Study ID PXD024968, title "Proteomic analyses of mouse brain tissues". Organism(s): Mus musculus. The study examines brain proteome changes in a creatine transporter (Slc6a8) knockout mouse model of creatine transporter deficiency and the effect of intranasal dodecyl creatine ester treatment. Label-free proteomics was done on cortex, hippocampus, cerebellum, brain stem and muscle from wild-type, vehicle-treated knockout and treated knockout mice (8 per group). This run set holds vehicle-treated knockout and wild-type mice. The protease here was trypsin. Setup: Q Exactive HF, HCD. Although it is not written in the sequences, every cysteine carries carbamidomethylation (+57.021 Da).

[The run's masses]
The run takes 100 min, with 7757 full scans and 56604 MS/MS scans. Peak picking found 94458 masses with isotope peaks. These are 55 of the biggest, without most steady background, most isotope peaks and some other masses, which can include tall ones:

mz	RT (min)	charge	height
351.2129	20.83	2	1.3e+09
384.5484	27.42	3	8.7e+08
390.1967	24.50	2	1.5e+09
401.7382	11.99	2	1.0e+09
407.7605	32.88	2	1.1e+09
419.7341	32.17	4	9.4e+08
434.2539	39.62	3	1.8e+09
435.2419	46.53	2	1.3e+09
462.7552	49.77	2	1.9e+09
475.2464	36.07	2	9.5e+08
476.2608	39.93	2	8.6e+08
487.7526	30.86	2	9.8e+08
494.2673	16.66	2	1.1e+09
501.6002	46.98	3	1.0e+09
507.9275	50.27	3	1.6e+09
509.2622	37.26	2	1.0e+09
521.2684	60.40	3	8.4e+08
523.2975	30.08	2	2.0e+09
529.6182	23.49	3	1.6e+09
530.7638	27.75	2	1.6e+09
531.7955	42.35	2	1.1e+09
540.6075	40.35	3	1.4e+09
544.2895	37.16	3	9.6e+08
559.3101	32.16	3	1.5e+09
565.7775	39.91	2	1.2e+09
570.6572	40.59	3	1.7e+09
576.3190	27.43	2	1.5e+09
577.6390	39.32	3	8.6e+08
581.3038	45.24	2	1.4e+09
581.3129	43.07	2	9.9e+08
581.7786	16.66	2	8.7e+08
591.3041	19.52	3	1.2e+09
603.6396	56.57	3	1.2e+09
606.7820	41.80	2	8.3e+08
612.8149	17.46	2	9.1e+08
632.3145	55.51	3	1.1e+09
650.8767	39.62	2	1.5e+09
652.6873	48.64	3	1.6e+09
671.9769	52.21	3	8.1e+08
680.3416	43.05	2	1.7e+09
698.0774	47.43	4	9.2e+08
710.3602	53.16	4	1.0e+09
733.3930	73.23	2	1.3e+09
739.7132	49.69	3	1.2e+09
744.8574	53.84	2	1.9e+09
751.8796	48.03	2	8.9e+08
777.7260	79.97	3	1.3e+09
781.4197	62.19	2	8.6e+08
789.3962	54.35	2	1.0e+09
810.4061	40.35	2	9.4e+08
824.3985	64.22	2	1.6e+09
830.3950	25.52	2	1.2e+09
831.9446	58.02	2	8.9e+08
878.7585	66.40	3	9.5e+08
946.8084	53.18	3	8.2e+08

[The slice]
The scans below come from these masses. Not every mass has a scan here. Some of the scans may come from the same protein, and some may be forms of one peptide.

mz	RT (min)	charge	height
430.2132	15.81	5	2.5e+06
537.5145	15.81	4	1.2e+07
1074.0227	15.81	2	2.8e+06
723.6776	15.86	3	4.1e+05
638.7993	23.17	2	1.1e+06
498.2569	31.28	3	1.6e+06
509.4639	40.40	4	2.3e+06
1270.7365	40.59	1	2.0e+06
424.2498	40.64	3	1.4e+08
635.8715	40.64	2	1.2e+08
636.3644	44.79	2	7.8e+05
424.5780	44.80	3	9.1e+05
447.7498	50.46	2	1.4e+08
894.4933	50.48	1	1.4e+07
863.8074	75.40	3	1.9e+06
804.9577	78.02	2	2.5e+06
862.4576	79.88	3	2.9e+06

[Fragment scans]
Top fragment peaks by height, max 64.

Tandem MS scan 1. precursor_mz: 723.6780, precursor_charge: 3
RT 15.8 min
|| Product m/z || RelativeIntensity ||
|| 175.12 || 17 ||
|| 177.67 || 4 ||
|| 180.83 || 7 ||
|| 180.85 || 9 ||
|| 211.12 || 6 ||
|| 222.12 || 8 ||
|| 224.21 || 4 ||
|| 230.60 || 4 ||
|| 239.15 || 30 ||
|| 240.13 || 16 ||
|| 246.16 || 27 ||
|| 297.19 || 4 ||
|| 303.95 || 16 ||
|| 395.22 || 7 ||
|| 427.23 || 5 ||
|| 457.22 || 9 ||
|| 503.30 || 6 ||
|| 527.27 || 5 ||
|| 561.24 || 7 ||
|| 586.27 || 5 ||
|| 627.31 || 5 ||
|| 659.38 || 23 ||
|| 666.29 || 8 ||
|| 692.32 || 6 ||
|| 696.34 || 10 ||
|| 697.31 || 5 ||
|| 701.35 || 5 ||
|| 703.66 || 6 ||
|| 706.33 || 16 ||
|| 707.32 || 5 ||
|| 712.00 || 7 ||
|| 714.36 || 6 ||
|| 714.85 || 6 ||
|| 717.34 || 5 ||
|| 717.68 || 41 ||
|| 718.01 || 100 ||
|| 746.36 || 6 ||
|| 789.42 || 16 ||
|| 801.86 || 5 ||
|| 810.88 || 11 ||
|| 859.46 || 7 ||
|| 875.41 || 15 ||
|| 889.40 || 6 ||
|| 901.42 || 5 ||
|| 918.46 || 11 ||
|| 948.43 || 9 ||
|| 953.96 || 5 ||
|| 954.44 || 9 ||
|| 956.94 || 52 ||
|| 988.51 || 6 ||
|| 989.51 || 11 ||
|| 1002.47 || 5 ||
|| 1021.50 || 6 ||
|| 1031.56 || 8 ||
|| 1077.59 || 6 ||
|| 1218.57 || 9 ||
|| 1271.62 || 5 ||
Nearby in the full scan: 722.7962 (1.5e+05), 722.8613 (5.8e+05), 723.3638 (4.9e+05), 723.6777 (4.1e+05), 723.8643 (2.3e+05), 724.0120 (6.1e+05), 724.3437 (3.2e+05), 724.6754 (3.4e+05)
ID: QKYEETHAELEASQKEAR and a sodium ion in place of a proton (+21.982 Da), position not fixed by the fragments
P(correct): 0.90
From: Myosin-2 (Myh2, G3UW82)
Ion assignments: 718.01 p-NH3^3; 956.94 y16^2; 717.68 p-H2O^3; 239.15 b2-H2O; 246.16 y2; 175.12 y1; 789.42 y7; 240.13 b2-NH3; 875.41 y15^2; 810.88 y14^2; 918.46 y8; 948.43 y16-NH3^2; 1031.56 y9; 395.22 y7^2; 561.24 b9-NH3^2; 889.40 b15-NH3^2; 746.36 y13^2; 503.30 y4; 701.35 y6-NH3; 627.31 y11^2

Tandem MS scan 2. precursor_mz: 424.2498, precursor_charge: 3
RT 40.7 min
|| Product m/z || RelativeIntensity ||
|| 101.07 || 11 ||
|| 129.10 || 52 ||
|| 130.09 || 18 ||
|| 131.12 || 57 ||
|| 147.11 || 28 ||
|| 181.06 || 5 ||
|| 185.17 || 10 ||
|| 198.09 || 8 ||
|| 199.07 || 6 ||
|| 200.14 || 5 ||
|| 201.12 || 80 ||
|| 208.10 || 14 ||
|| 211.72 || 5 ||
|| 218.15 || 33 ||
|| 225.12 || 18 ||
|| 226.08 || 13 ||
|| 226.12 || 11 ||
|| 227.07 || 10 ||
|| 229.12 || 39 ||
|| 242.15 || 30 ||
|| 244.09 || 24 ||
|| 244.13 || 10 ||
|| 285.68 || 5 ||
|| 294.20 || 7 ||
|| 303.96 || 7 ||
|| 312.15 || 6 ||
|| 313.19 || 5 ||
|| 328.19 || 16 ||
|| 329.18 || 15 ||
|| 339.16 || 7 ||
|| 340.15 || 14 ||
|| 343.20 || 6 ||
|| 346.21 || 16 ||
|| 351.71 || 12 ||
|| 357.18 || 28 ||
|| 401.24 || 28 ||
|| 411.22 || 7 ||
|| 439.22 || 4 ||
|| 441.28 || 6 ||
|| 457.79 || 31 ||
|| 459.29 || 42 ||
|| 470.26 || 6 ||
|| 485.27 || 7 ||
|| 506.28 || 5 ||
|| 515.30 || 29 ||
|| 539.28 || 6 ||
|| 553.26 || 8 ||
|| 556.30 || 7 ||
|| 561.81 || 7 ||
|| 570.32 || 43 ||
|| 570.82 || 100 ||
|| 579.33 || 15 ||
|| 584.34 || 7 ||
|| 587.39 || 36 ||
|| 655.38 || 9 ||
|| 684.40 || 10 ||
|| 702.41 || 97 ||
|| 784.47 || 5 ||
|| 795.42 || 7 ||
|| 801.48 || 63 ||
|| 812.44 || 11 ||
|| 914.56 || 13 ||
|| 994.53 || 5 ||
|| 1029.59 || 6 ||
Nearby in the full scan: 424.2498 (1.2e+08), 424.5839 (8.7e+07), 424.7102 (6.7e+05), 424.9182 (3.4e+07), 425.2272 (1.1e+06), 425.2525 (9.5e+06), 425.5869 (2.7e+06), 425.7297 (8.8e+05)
ID: LQDLVDKLQAK
P(correct): 0.99
From: Myosin-2 (Myh2, G3UW82) (or a close relative)
Ion assignments: 570.82 y10-NH3^2; 702.41 y6; 201.12 y2-NH3; 801.48 y7; 129.10 y1-H2O; 570.32 y10-H2O^2; 459.29 y4; 229.12 internal DL; 587.39 y5; 218.15 y2; 457.79 y8^2; 242.15 b2; 515.30 y9^2; 357.18 b3; 401.24 y7^2; 147.11 y1; 244.09 internal QD; 225.12 b2-NH3; 130.09 y1-NH3; 346.21 y3; 579.33 y10^2; 329.18 a3; 340.15 b3-NH3; 914.56 y8; 351.71 y6^2; 812.44 b7; 101.07 immonium Q; 244.13 internal DK; 339.16 b3-H2O; 795.42 b7-NH3; 485.27 internal DKLQ; 294.20 y5^2; 343.20 y6-NH3^2; 1029.59 y9; 441.28 y4-H2O; 470.26 b4; 200.14 y2-H2O; 313.19 internal LQA; 285.68 y5-NH3^2

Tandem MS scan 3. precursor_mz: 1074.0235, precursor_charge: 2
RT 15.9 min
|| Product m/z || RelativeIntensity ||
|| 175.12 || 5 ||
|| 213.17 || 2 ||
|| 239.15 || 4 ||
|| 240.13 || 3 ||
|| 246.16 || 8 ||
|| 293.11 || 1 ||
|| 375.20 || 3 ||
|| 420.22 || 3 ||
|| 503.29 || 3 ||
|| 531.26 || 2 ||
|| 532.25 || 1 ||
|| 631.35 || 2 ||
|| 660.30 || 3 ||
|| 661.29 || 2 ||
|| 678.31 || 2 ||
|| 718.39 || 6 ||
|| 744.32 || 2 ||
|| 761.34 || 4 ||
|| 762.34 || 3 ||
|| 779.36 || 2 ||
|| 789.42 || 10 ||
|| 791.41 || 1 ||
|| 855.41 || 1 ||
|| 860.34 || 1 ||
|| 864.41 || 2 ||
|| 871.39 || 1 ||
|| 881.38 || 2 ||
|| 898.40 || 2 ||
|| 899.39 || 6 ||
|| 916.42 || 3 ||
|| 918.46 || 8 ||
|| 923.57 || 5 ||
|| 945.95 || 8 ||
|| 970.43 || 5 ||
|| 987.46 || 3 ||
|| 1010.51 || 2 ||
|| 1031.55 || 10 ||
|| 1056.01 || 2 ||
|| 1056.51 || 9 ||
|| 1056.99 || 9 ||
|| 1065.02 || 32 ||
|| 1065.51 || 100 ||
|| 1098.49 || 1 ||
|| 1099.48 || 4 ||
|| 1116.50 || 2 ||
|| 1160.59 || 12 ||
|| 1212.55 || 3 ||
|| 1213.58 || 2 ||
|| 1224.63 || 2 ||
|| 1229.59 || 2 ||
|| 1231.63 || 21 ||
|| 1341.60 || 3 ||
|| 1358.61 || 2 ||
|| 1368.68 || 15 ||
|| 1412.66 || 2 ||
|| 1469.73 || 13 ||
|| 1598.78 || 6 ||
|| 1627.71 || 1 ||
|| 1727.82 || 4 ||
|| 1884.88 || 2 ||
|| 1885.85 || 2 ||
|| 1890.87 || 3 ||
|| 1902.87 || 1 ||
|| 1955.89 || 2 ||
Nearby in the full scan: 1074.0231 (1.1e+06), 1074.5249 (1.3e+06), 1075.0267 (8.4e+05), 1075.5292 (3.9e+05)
Compared with scan 1, the neutral mass is about 21.98 Da lighter. The peaks in common include that scan's y1, y2, y4, y7, y8 and y9. Moved by the same mass, divided by the ion's charge: scan 1's y15^2 to 864.41, y16^2 to 945.95.
ID: QKYEETHAELEASQKEAR
P(correct): 0.99
From: Myosin-2 (Myh2, G3UW82)
Ion assignments: 1065.51 p-NH3^2; 1065.02 p-H2O^2; 1231.63 y11; 1368.68 y12; 1469.73 y13; 1160.59 y10; 789.42 y7; 1031.55 y9; 945.95 y16^2; 246.16 y2; 918.46 y8; 718.39 y6; 899.39 b7-NH3; 1598.78 y14; 970.43 b8-NH3; 175.12 y1; 1727.82 y15; 1099.48 b9-NH3; 761.34 b6-H2O; 239.15 b2-H2O; 1341.60 b11-NH3; 1890.87 y16; 503.29 y4; 1212.55 b10-NH3; 375.20 y3; 420.22 b3; 240.13 b2-NH3; 762.34 b6-NH3; 916.42 b7; 987.46 b8; 660.30 b5-H2O; 1358.61 b11; 1412.66 b12-NH3; 864.41 y15^2; 898.40 b7-H2O; 631.35 y5; 1116.50 b9; 661.29 b5-NH3; 1884.88 b16-NH3; 779.36 b6; 678.31 b5; 531.26 b4-H2O; 1229.59 b10; 1955.89 b17-NH3; 1627.71 b14-NH3; 1098.49 b9-H2O; 855.41 y15-H2O^2; 532.25 b4-NH3; 293.11 internal YE

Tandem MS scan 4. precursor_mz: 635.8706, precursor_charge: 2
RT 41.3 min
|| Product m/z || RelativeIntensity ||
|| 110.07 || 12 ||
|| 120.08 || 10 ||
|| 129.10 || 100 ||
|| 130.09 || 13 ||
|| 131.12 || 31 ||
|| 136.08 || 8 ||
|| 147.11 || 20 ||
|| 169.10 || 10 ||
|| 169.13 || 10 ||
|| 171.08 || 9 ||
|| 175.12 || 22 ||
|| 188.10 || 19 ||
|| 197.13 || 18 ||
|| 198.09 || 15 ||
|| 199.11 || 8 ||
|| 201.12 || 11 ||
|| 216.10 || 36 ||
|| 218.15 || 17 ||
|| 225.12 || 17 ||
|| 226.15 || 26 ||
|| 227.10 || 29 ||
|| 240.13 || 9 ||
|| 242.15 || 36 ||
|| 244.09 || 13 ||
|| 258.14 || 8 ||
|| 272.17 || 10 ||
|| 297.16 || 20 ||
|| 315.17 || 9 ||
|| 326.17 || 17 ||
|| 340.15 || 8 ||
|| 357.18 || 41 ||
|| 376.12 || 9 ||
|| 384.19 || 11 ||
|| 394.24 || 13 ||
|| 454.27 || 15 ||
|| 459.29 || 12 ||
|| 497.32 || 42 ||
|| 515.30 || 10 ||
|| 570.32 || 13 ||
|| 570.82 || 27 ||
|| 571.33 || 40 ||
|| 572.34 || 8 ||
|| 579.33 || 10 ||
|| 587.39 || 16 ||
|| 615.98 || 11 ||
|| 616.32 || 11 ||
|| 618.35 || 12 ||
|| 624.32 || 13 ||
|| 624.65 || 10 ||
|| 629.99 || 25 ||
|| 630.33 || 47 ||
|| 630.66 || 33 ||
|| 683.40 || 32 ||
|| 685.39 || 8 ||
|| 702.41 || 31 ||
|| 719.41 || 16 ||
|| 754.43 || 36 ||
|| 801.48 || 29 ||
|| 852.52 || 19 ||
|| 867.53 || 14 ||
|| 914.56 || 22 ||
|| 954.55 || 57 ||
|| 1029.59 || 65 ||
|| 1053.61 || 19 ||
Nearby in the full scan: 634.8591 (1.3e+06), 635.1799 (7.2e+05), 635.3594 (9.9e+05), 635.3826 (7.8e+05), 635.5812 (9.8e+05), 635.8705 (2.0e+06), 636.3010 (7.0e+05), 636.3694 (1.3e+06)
The same neutral mass as scan 2, at another charge. Shared peaks include that scan's y4, y5, y6, y7, y8, y9, y9^2 and y10^2.
ID: LQDLVDKLQAK
P(correct): 0.99
From: Myosin-2 (Myh2, G3UW82) (or a close relative)
Ion assignments: 129.10 y1-H2O; 1029.59 y9; 357.18 b3; 242.15 b2; 702.41 y6; 801.48 y7; 570.82 y10-NH3^2; 914.56 y8; 147.11 y1; 218.15 y2; 225.12 b2-NH3; 587.39 y5; 454.27 b8-H2O^2; 570.32 y10-H2O^2; 130.09 y1-NH3; 459.29 y4; 201.12 y2-NH3; 579.33 y10^2; 515.30 y9^2; 340.15 b3-NH3
Probable second peptide in the scan: NTVSLAWPKPR (2+, m/z 634.86): 175.12 y1; 216.10 b2; 272.17 y2; 315.17 b3; 497.32 y4; 683.40 y5; 754.43 y6; 954.55 y8; 1053.61 y9

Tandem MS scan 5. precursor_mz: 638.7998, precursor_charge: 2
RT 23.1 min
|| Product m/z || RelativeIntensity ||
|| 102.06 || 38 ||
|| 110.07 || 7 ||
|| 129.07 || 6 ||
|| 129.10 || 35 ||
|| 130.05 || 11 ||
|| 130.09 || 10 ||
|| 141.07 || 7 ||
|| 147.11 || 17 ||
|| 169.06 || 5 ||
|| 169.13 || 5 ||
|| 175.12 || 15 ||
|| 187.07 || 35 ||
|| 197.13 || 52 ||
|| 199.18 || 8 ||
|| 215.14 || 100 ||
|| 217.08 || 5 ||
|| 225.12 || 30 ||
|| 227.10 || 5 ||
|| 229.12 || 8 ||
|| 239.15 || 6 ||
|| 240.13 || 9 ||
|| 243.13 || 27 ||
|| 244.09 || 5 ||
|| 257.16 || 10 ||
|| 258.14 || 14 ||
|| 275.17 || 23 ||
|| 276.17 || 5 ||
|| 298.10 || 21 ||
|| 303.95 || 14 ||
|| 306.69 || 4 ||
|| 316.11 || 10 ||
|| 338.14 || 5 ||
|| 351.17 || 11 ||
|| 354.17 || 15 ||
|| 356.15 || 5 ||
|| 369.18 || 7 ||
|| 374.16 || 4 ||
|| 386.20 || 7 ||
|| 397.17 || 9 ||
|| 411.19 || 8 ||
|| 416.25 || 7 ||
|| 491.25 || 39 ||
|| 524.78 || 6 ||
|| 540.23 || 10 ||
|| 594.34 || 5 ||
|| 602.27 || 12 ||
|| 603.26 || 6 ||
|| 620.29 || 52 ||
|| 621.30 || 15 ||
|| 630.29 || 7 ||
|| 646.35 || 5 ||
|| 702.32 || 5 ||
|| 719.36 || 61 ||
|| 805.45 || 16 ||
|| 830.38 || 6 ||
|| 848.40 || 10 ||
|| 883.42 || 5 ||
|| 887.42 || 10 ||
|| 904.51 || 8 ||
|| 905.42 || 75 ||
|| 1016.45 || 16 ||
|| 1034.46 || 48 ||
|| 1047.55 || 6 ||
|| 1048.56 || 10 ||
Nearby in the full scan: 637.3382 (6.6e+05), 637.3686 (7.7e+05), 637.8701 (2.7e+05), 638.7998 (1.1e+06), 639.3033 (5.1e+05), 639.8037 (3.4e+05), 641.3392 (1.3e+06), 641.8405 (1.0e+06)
ID: ELEGEVESEQK
P(correct): 0.99
From: Myosin-2 (Myh2, G3UW82)
Ion assignments: 215.14 a2; 905.42 y8; 719.36 y6; 620.29 y5; 1034.46 y9; 491.25 y4; 102.06 a1; 187.07 internal EG; 129.10 y1-H2O; 225.12 b2-H2O; 243.13 b2; 275.17 y2; 298.10 internal EGE-H2O; 147.11 y1; 1016.45 y9-H2O; 354.17 b3-H2O; 258.14 y2-NH3; 602.27 y5-H2O; 848.40 y7; 316.11 internal EGE; 540.23 b5-H2O; 257.16 y2-H2O; 130.09 y1-NH3; 887.42 y8-H2O; 411.19 b4-H2O; 229.12 internal EV; 630.29 p-NH3^2; 386.20 y3-H2O; 830.38 y7-H2O; 603.26 y5-NH3; 169.06 internal EG-H2O; 217.08 internal ES

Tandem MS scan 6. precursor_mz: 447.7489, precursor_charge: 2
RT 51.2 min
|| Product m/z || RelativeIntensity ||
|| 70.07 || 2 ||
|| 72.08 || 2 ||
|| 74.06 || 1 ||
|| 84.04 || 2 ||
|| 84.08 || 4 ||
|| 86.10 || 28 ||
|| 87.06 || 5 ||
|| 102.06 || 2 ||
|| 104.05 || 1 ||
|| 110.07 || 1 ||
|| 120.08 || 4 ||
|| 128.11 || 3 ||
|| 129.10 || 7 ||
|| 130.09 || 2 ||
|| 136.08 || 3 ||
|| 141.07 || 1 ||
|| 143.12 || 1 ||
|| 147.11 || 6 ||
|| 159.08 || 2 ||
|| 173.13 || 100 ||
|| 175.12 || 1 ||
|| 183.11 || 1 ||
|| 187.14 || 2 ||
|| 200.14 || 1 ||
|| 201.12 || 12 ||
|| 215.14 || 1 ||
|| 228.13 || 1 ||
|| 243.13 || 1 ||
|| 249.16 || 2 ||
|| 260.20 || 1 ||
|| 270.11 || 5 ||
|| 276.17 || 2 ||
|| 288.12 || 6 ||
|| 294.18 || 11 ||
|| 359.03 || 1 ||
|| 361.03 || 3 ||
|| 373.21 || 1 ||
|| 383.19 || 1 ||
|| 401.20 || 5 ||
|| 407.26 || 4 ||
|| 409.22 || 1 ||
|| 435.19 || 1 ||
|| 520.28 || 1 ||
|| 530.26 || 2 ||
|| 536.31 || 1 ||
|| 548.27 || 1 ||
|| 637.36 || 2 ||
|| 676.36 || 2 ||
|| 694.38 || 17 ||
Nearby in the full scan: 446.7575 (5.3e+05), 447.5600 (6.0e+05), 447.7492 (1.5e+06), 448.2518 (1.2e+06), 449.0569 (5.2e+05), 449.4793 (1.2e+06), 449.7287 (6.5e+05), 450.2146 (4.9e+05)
ID: SLGTELFK
P(correct): 0.99
From: Myosin-2 (Myh2, G3UW82)
Ion assignments: 173.13 a2; 86.10 immonium L/I; 694.38 y6; 201.12 b2; 294.18 y2; 129.10 y1-H2O; 288.12 internal GTE; 147.11 y1; 270.11 internal GTE-H2O; 401.20 internal LGTE; 120.08 immonium F; 407.26 y3; 84.08 immonium K-NH3; 130.09 y1-NH3; 159.08 internal GT; 676.36 y6-H2O; 276.17 y2-H2O; 84.04 immonium E-H2O; 637.36 y5; 102.06 immonium E; 243.13 internal EL; 536.31 y4; 141.07 internal GT-H2O; 74.06 immonium T; 215.14 internal EL-CO; 183.11 b2-H2O

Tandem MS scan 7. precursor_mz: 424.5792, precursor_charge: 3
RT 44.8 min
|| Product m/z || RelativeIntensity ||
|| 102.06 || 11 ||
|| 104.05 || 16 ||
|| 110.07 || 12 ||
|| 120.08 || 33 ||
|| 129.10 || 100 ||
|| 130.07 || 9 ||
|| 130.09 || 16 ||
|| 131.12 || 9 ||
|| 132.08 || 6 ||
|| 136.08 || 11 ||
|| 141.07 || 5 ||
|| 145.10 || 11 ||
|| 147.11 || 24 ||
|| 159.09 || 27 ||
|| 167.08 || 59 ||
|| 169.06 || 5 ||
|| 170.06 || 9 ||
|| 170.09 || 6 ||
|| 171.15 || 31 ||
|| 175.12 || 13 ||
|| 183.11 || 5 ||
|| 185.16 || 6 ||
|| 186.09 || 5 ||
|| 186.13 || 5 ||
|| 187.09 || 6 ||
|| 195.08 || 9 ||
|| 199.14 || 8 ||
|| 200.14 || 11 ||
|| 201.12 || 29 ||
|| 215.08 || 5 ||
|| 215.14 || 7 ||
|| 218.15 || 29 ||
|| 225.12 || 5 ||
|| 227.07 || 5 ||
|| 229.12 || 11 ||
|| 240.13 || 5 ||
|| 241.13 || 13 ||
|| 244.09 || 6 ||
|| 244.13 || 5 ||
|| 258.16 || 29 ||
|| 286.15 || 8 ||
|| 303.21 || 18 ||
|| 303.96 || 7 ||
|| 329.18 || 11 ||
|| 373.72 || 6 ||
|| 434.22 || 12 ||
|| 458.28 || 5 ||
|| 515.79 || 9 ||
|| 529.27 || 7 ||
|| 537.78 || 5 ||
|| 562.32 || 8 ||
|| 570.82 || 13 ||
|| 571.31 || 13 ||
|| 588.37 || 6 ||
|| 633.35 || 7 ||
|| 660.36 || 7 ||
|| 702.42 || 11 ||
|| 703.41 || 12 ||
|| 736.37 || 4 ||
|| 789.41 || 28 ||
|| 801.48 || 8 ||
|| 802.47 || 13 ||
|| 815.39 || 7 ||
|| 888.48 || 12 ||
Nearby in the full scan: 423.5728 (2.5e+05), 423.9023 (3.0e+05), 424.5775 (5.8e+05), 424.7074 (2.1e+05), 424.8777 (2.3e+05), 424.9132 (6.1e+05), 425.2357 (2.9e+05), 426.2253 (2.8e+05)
Compared with scan 2, the neutral mass is about 0.99 Da heavier. Recurring here: scan 2's y1 and y2. Moved by the same mass, divided by the ion's charge: scan 2's y5 to 588.37, y6 to 703.41, y7 to 802.47, y8^2 to 458.28, y9^2 to 515.79.
ID: LQDLVDKLQ(+0.98)AK
P(correct): 0.95
From: Myosin-2 (Myh2, G3UW82) (or a close relative)
Ion assignments: 129.10 y1-H2O; 218.15 y2; 201.12 y2-NH3; 147.11 y1; 130.09 y1-NH3; 570.82 y10-H2O^2; 571.31 y10-NH3^2; 802.47 y7; 703.41 y6; 200.14 y2-H2O; 329.18 a3; 515.79 y9^2; 588.37 y5; 458.28 y8^2; 225.12 b2-NH3

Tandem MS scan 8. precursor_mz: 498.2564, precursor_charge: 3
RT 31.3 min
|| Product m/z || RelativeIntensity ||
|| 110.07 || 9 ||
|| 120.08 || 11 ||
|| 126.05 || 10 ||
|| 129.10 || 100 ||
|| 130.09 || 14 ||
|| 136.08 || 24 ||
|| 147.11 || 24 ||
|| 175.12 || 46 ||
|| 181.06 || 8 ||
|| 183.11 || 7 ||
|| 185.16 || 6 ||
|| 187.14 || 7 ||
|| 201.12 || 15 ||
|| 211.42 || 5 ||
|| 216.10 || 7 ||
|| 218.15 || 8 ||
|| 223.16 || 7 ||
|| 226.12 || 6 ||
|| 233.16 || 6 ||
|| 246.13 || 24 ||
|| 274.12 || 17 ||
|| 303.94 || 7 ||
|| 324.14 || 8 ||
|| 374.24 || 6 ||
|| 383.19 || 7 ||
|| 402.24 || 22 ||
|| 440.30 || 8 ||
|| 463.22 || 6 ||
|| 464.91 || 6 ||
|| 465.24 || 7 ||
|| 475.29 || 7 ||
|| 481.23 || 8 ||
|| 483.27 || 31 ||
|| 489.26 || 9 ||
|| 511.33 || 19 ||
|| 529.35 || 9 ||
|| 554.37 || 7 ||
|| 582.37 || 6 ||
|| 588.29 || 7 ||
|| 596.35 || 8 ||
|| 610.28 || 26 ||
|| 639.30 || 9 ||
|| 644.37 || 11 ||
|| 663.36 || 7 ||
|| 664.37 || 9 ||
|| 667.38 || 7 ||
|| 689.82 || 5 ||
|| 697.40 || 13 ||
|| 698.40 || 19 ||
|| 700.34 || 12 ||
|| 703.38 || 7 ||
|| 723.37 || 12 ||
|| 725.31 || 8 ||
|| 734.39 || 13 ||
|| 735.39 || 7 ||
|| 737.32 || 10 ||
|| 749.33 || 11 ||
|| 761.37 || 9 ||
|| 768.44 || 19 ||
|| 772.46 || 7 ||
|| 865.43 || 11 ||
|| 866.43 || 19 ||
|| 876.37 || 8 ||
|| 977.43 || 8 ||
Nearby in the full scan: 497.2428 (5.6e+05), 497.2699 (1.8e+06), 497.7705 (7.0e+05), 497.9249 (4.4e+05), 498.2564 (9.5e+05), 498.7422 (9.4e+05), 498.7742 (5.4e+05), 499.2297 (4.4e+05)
ID: N(+0.98)M(+15.99)EQTVKDLQLR selected as M+1
P(correct): 0.40
From: Myosin-2 (Myh2, G3UW82), if the peptide is right
Ion assignments: 175.12 y1; 511.33 y4-H2O; 644.37 y5; 529.35 y4; 772.46 y6

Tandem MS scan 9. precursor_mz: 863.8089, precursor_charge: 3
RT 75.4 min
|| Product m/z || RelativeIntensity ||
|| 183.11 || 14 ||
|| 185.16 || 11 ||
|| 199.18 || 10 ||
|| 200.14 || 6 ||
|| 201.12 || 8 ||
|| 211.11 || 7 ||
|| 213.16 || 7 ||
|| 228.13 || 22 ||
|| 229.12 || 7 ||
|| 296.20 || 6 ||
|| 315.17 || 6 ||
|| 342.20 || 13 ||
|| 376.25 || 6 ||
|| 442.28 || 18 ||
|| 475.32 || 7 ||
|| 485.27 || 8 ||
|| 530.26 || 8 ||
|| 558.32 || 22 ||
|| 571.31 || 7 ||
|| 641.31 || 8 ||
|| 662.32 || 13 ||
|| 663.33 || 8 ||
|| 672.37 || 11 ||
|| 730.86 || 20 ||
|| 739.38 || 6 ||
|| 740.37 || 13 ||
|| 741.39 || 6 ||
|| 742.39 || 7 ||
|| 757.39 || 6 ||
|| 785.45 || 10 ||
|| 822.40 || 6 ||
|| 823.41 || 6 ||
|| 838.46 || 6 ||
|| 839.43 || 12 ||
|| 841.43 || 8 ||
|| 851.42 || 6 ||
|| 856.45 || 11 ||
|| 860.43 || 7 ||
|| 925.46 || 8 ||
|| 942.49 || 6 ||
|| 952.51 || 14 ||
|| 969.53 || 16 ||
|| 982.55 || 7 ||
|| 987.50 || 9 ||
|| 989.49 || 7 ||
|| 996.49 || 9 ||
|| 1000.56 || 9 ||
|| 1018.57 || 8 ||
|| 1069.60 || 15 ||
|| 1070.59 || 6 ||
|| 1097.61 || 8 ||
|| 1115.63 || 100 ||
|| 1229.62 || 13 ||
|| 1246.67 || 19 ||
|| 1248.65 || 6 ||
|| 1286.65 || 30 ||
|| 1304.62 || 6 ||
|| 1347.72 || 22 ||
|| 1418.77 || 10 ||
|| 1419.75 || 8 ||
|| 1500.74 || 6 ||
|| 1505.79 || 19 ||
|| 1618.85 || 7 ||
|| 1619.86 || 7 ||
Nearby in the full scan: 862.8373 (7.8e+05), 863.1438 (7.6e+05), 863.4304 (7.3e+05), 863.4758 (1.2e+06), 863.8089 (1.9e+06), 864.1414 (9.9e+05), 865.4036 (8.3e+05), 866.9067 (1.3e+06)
ID: unassigned

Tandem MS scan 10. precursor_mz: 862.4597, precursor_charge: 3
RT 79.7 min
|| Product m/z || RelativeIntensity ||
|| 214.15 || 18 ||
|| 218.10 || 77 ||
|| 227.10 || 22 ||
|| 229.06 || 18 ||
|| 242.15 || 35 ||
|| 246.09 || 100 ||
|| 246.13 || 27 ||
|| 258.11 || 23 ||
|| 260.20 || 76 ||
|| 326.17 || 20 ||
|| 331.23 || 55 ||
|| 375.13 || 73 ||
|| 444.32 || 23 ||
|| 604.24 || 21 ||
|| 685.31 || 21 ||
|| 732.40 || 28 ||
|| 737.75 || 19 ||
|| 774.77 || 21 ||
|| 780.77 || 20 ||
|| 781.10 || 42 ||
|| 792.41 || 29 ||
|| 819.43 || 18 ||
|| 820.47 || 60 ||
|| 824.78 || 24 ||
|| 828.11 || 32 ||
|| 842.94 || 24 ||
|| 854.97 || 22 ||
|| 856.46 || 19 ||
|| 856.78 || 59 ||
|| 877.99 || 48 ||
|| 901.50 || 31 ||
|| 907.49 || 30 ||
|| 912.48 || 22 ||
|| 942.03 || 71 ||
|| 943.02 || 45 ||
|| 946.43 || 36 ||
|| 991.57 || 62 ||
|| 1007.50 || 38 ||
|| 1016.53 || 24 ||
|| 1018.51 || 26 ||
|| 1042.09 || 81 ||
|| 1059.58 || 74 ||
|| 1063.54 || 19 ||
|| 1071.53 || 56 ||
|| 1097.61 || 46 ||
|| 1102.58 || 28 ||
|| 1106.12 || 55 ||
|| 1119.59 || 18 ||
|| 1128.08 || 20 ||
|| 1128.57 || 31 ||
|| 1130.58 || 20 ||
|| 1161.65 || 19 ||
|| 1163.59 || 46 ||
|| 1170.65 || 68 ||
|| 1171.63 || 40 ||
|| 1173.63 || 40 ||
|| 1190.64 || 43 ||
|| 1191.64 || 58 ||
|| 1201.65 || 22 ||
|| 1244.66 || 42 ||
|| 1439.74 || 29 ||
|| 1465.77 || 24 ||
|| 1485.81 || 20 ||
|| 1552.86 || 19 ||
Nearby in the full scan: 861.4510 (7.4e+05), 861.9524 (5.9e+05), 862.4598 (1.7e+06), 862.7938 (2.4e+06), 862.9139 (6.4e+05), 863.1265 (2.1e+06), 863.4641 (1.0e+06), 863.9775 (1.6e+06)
ID: NMEQTVKDLQLRLDEAEQLALK
P(correct): 0.99
From: Myosin-2 (Myh2, G3UW82)
Ion assignments: 246.09 b2; 1042.09 y18^2; 218.10 a2; 260.20 y2; 375.13 b3; 942.03 y16^2; 1170.65 y20^2; 991.57 y17^2; 820.47 y14^2; 856.78 p-NH3^3; 1071.53 b18^2; 1106.12 y19^2; 331.23 y3; 877.99 y15^2; 1097.61 y19-NH3^2; 1163.59 b20^2; 781.10 y20^3 iso1; 1007.50 b17^2; 946.43 b8; 242.15 internal LQ; 901.50 y8; 1128.57 b19^2 iso1; 1439.74 b12-NH3; 842.94 b14^2; 1016.53 y9; 444.32 y4; 258.11 internal EQ; 604.24 b5; 685.31 b6-H2O; 780.77 y20^3; 1128.08 b19^2; 737.75 y19^3; 1161.65 y20-H2O^2; 856.46 p-H2O^3; 214.15 internal LQ-CO; 229.06 b2-NH3

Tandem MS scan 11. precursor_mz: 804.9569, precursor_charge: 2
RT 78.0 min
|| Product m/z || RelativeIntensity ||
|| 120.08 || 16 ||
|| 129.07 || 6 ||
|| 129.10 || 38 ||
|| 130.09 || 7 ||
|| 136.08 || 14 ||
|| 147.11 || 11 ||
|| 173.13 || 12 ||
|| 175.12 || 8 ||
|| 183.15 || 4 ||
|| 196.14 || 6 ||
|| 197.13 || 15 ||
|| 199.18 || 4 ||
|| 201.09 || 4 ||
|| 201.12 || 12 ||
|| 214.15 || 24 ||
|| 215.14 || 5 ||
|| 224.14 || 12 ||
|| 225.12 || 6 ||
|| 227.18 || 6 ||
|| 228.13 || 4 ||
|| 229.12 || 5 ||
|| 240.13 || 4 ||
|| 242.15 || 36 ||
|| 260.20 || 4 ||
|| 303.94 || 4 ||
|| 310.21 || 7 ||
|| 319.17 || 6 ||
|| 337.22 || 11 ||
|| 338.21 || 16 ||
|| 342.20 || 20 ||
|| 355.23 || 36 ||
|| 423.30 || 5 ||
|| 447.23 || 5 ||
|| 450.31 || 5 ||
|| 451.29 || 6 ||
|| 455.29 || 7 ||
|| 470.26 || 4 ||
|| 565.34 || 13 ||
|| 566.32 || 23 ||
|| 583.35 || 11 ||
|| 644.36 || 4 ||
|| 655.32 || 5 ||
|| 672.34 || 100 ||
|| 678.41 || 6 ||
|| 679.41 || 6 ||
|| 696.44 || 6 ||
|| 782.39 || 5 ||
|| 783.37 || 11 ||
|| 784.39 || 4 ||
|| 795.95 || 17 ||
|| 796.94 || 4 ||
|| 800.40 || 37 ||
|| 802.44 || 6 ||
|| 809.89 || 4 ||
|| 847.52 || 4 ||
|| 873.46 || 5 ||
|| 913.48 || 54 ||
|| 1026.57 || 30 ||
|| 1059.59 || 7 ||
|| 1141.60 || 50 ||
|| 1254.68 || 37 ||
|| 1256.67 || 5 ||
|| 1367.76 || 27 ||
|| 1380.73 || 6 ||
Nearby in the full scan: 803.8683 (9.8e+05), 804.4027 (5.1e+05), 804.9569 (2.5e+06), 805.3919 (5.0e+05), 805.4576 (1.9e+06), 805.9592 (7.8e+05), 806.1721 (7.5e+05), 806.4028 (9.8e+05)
ID: QLLLDILQPQQSGR
P(correct): 0.99
From: Phosphorylase b kinase regulatory subunit beta (Phkb, Q7TSH2)
Ion assignments: 672.34 y6; 913.48 y8; 1141.60 y10; 800.40 y7; 1254.68 y11; 242.15 b2; 355.23 b3; 1026.57 y9; 1367.76 y12; 214.15 a2; 566.32 b5-NH3; 342.20 internal LLD; 795.95 p-H2O^2; 338.21 b3-NH3; 565.34 b5-H2O; 224.14 b2-H2O; 201.12 internal LD-CO; 583.35 b5; 783.37 y7-NH3; 337.22 b3-H2O; 175.12 y1; 455.29 internal LLLD; 679.41 b6-NH3; 451.29 b4-NH3; 225.12 b2-NH3; 678.41 b6-H2O; 319.17 y3; 227.18 internal LL; 655.32 y6-NH3; 229.12 internal LD; 782.39 y7-H2O; 447.23 y4; 450.31 b4-H2O; 470.26 internal DILQ; 199.18 internal LL-CO

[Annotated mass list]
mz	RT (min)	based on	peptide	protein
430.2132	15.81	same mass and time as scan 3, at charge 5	QKYEETHAELEASQKEAR	Myh2
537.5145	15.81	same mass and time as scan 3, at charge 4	QKYEETHAELEASQKEAR	Myh2
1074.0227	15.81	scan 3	QKYEETHAELEASQKEAR	Myh2
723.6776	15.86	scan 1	QKYEETHAELEASQKEAR with a sodium ion in place of a proton (+21.982 Da) (unlocalised)	Myh2
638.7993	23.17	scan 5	ELEGEVESEQK	Myh2
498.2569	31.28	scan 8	N(+0.98)M(+15.99)EQTVKDLQLR selected as M+1 (only a guess)	Myh2, if the peptide is right
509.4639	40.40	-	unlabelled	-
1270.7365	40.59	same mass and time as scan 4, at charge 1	LQDLVDKLQAK	Myh2 (or a close relative)
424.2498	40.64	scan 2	LQDLVDKLQAK	Myh2 (or a close relative)
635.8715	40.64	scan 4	LQDLVDKLQAK	Myh2 (or a close relative)
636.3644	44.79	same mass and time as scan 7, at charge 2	LQDLVDKLQ(+0.98)AK	Myh2 (or a close relative)
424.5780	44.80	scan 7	LQDLVDKLQ(+0.98)AK	Myh2 (or a close relative)
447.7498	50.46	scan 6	SLGTELFK	Myh2
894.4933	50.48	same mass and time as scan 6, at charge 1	SLGTELFK	Myh2
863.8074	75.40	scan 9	unlabelled	-
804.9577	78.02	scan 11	QLLLDILQPQQSGR	Phkb
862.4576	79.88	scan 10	NMEQTVKDLQLRLDEAEQLALK	Myh2

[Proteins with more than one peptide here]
- Scans 1, 2, 3, 4, 5, 6, 7 and 10: 5 peptides of Myosin-2 (Myh2, G3UW82). These scans cover residues 1465-1490, 1792-1813, 1828-1838 and 1871-1881 of its 1942 residues. 1 of the peptides could also come from a close relative. Scan 8 may belong here too.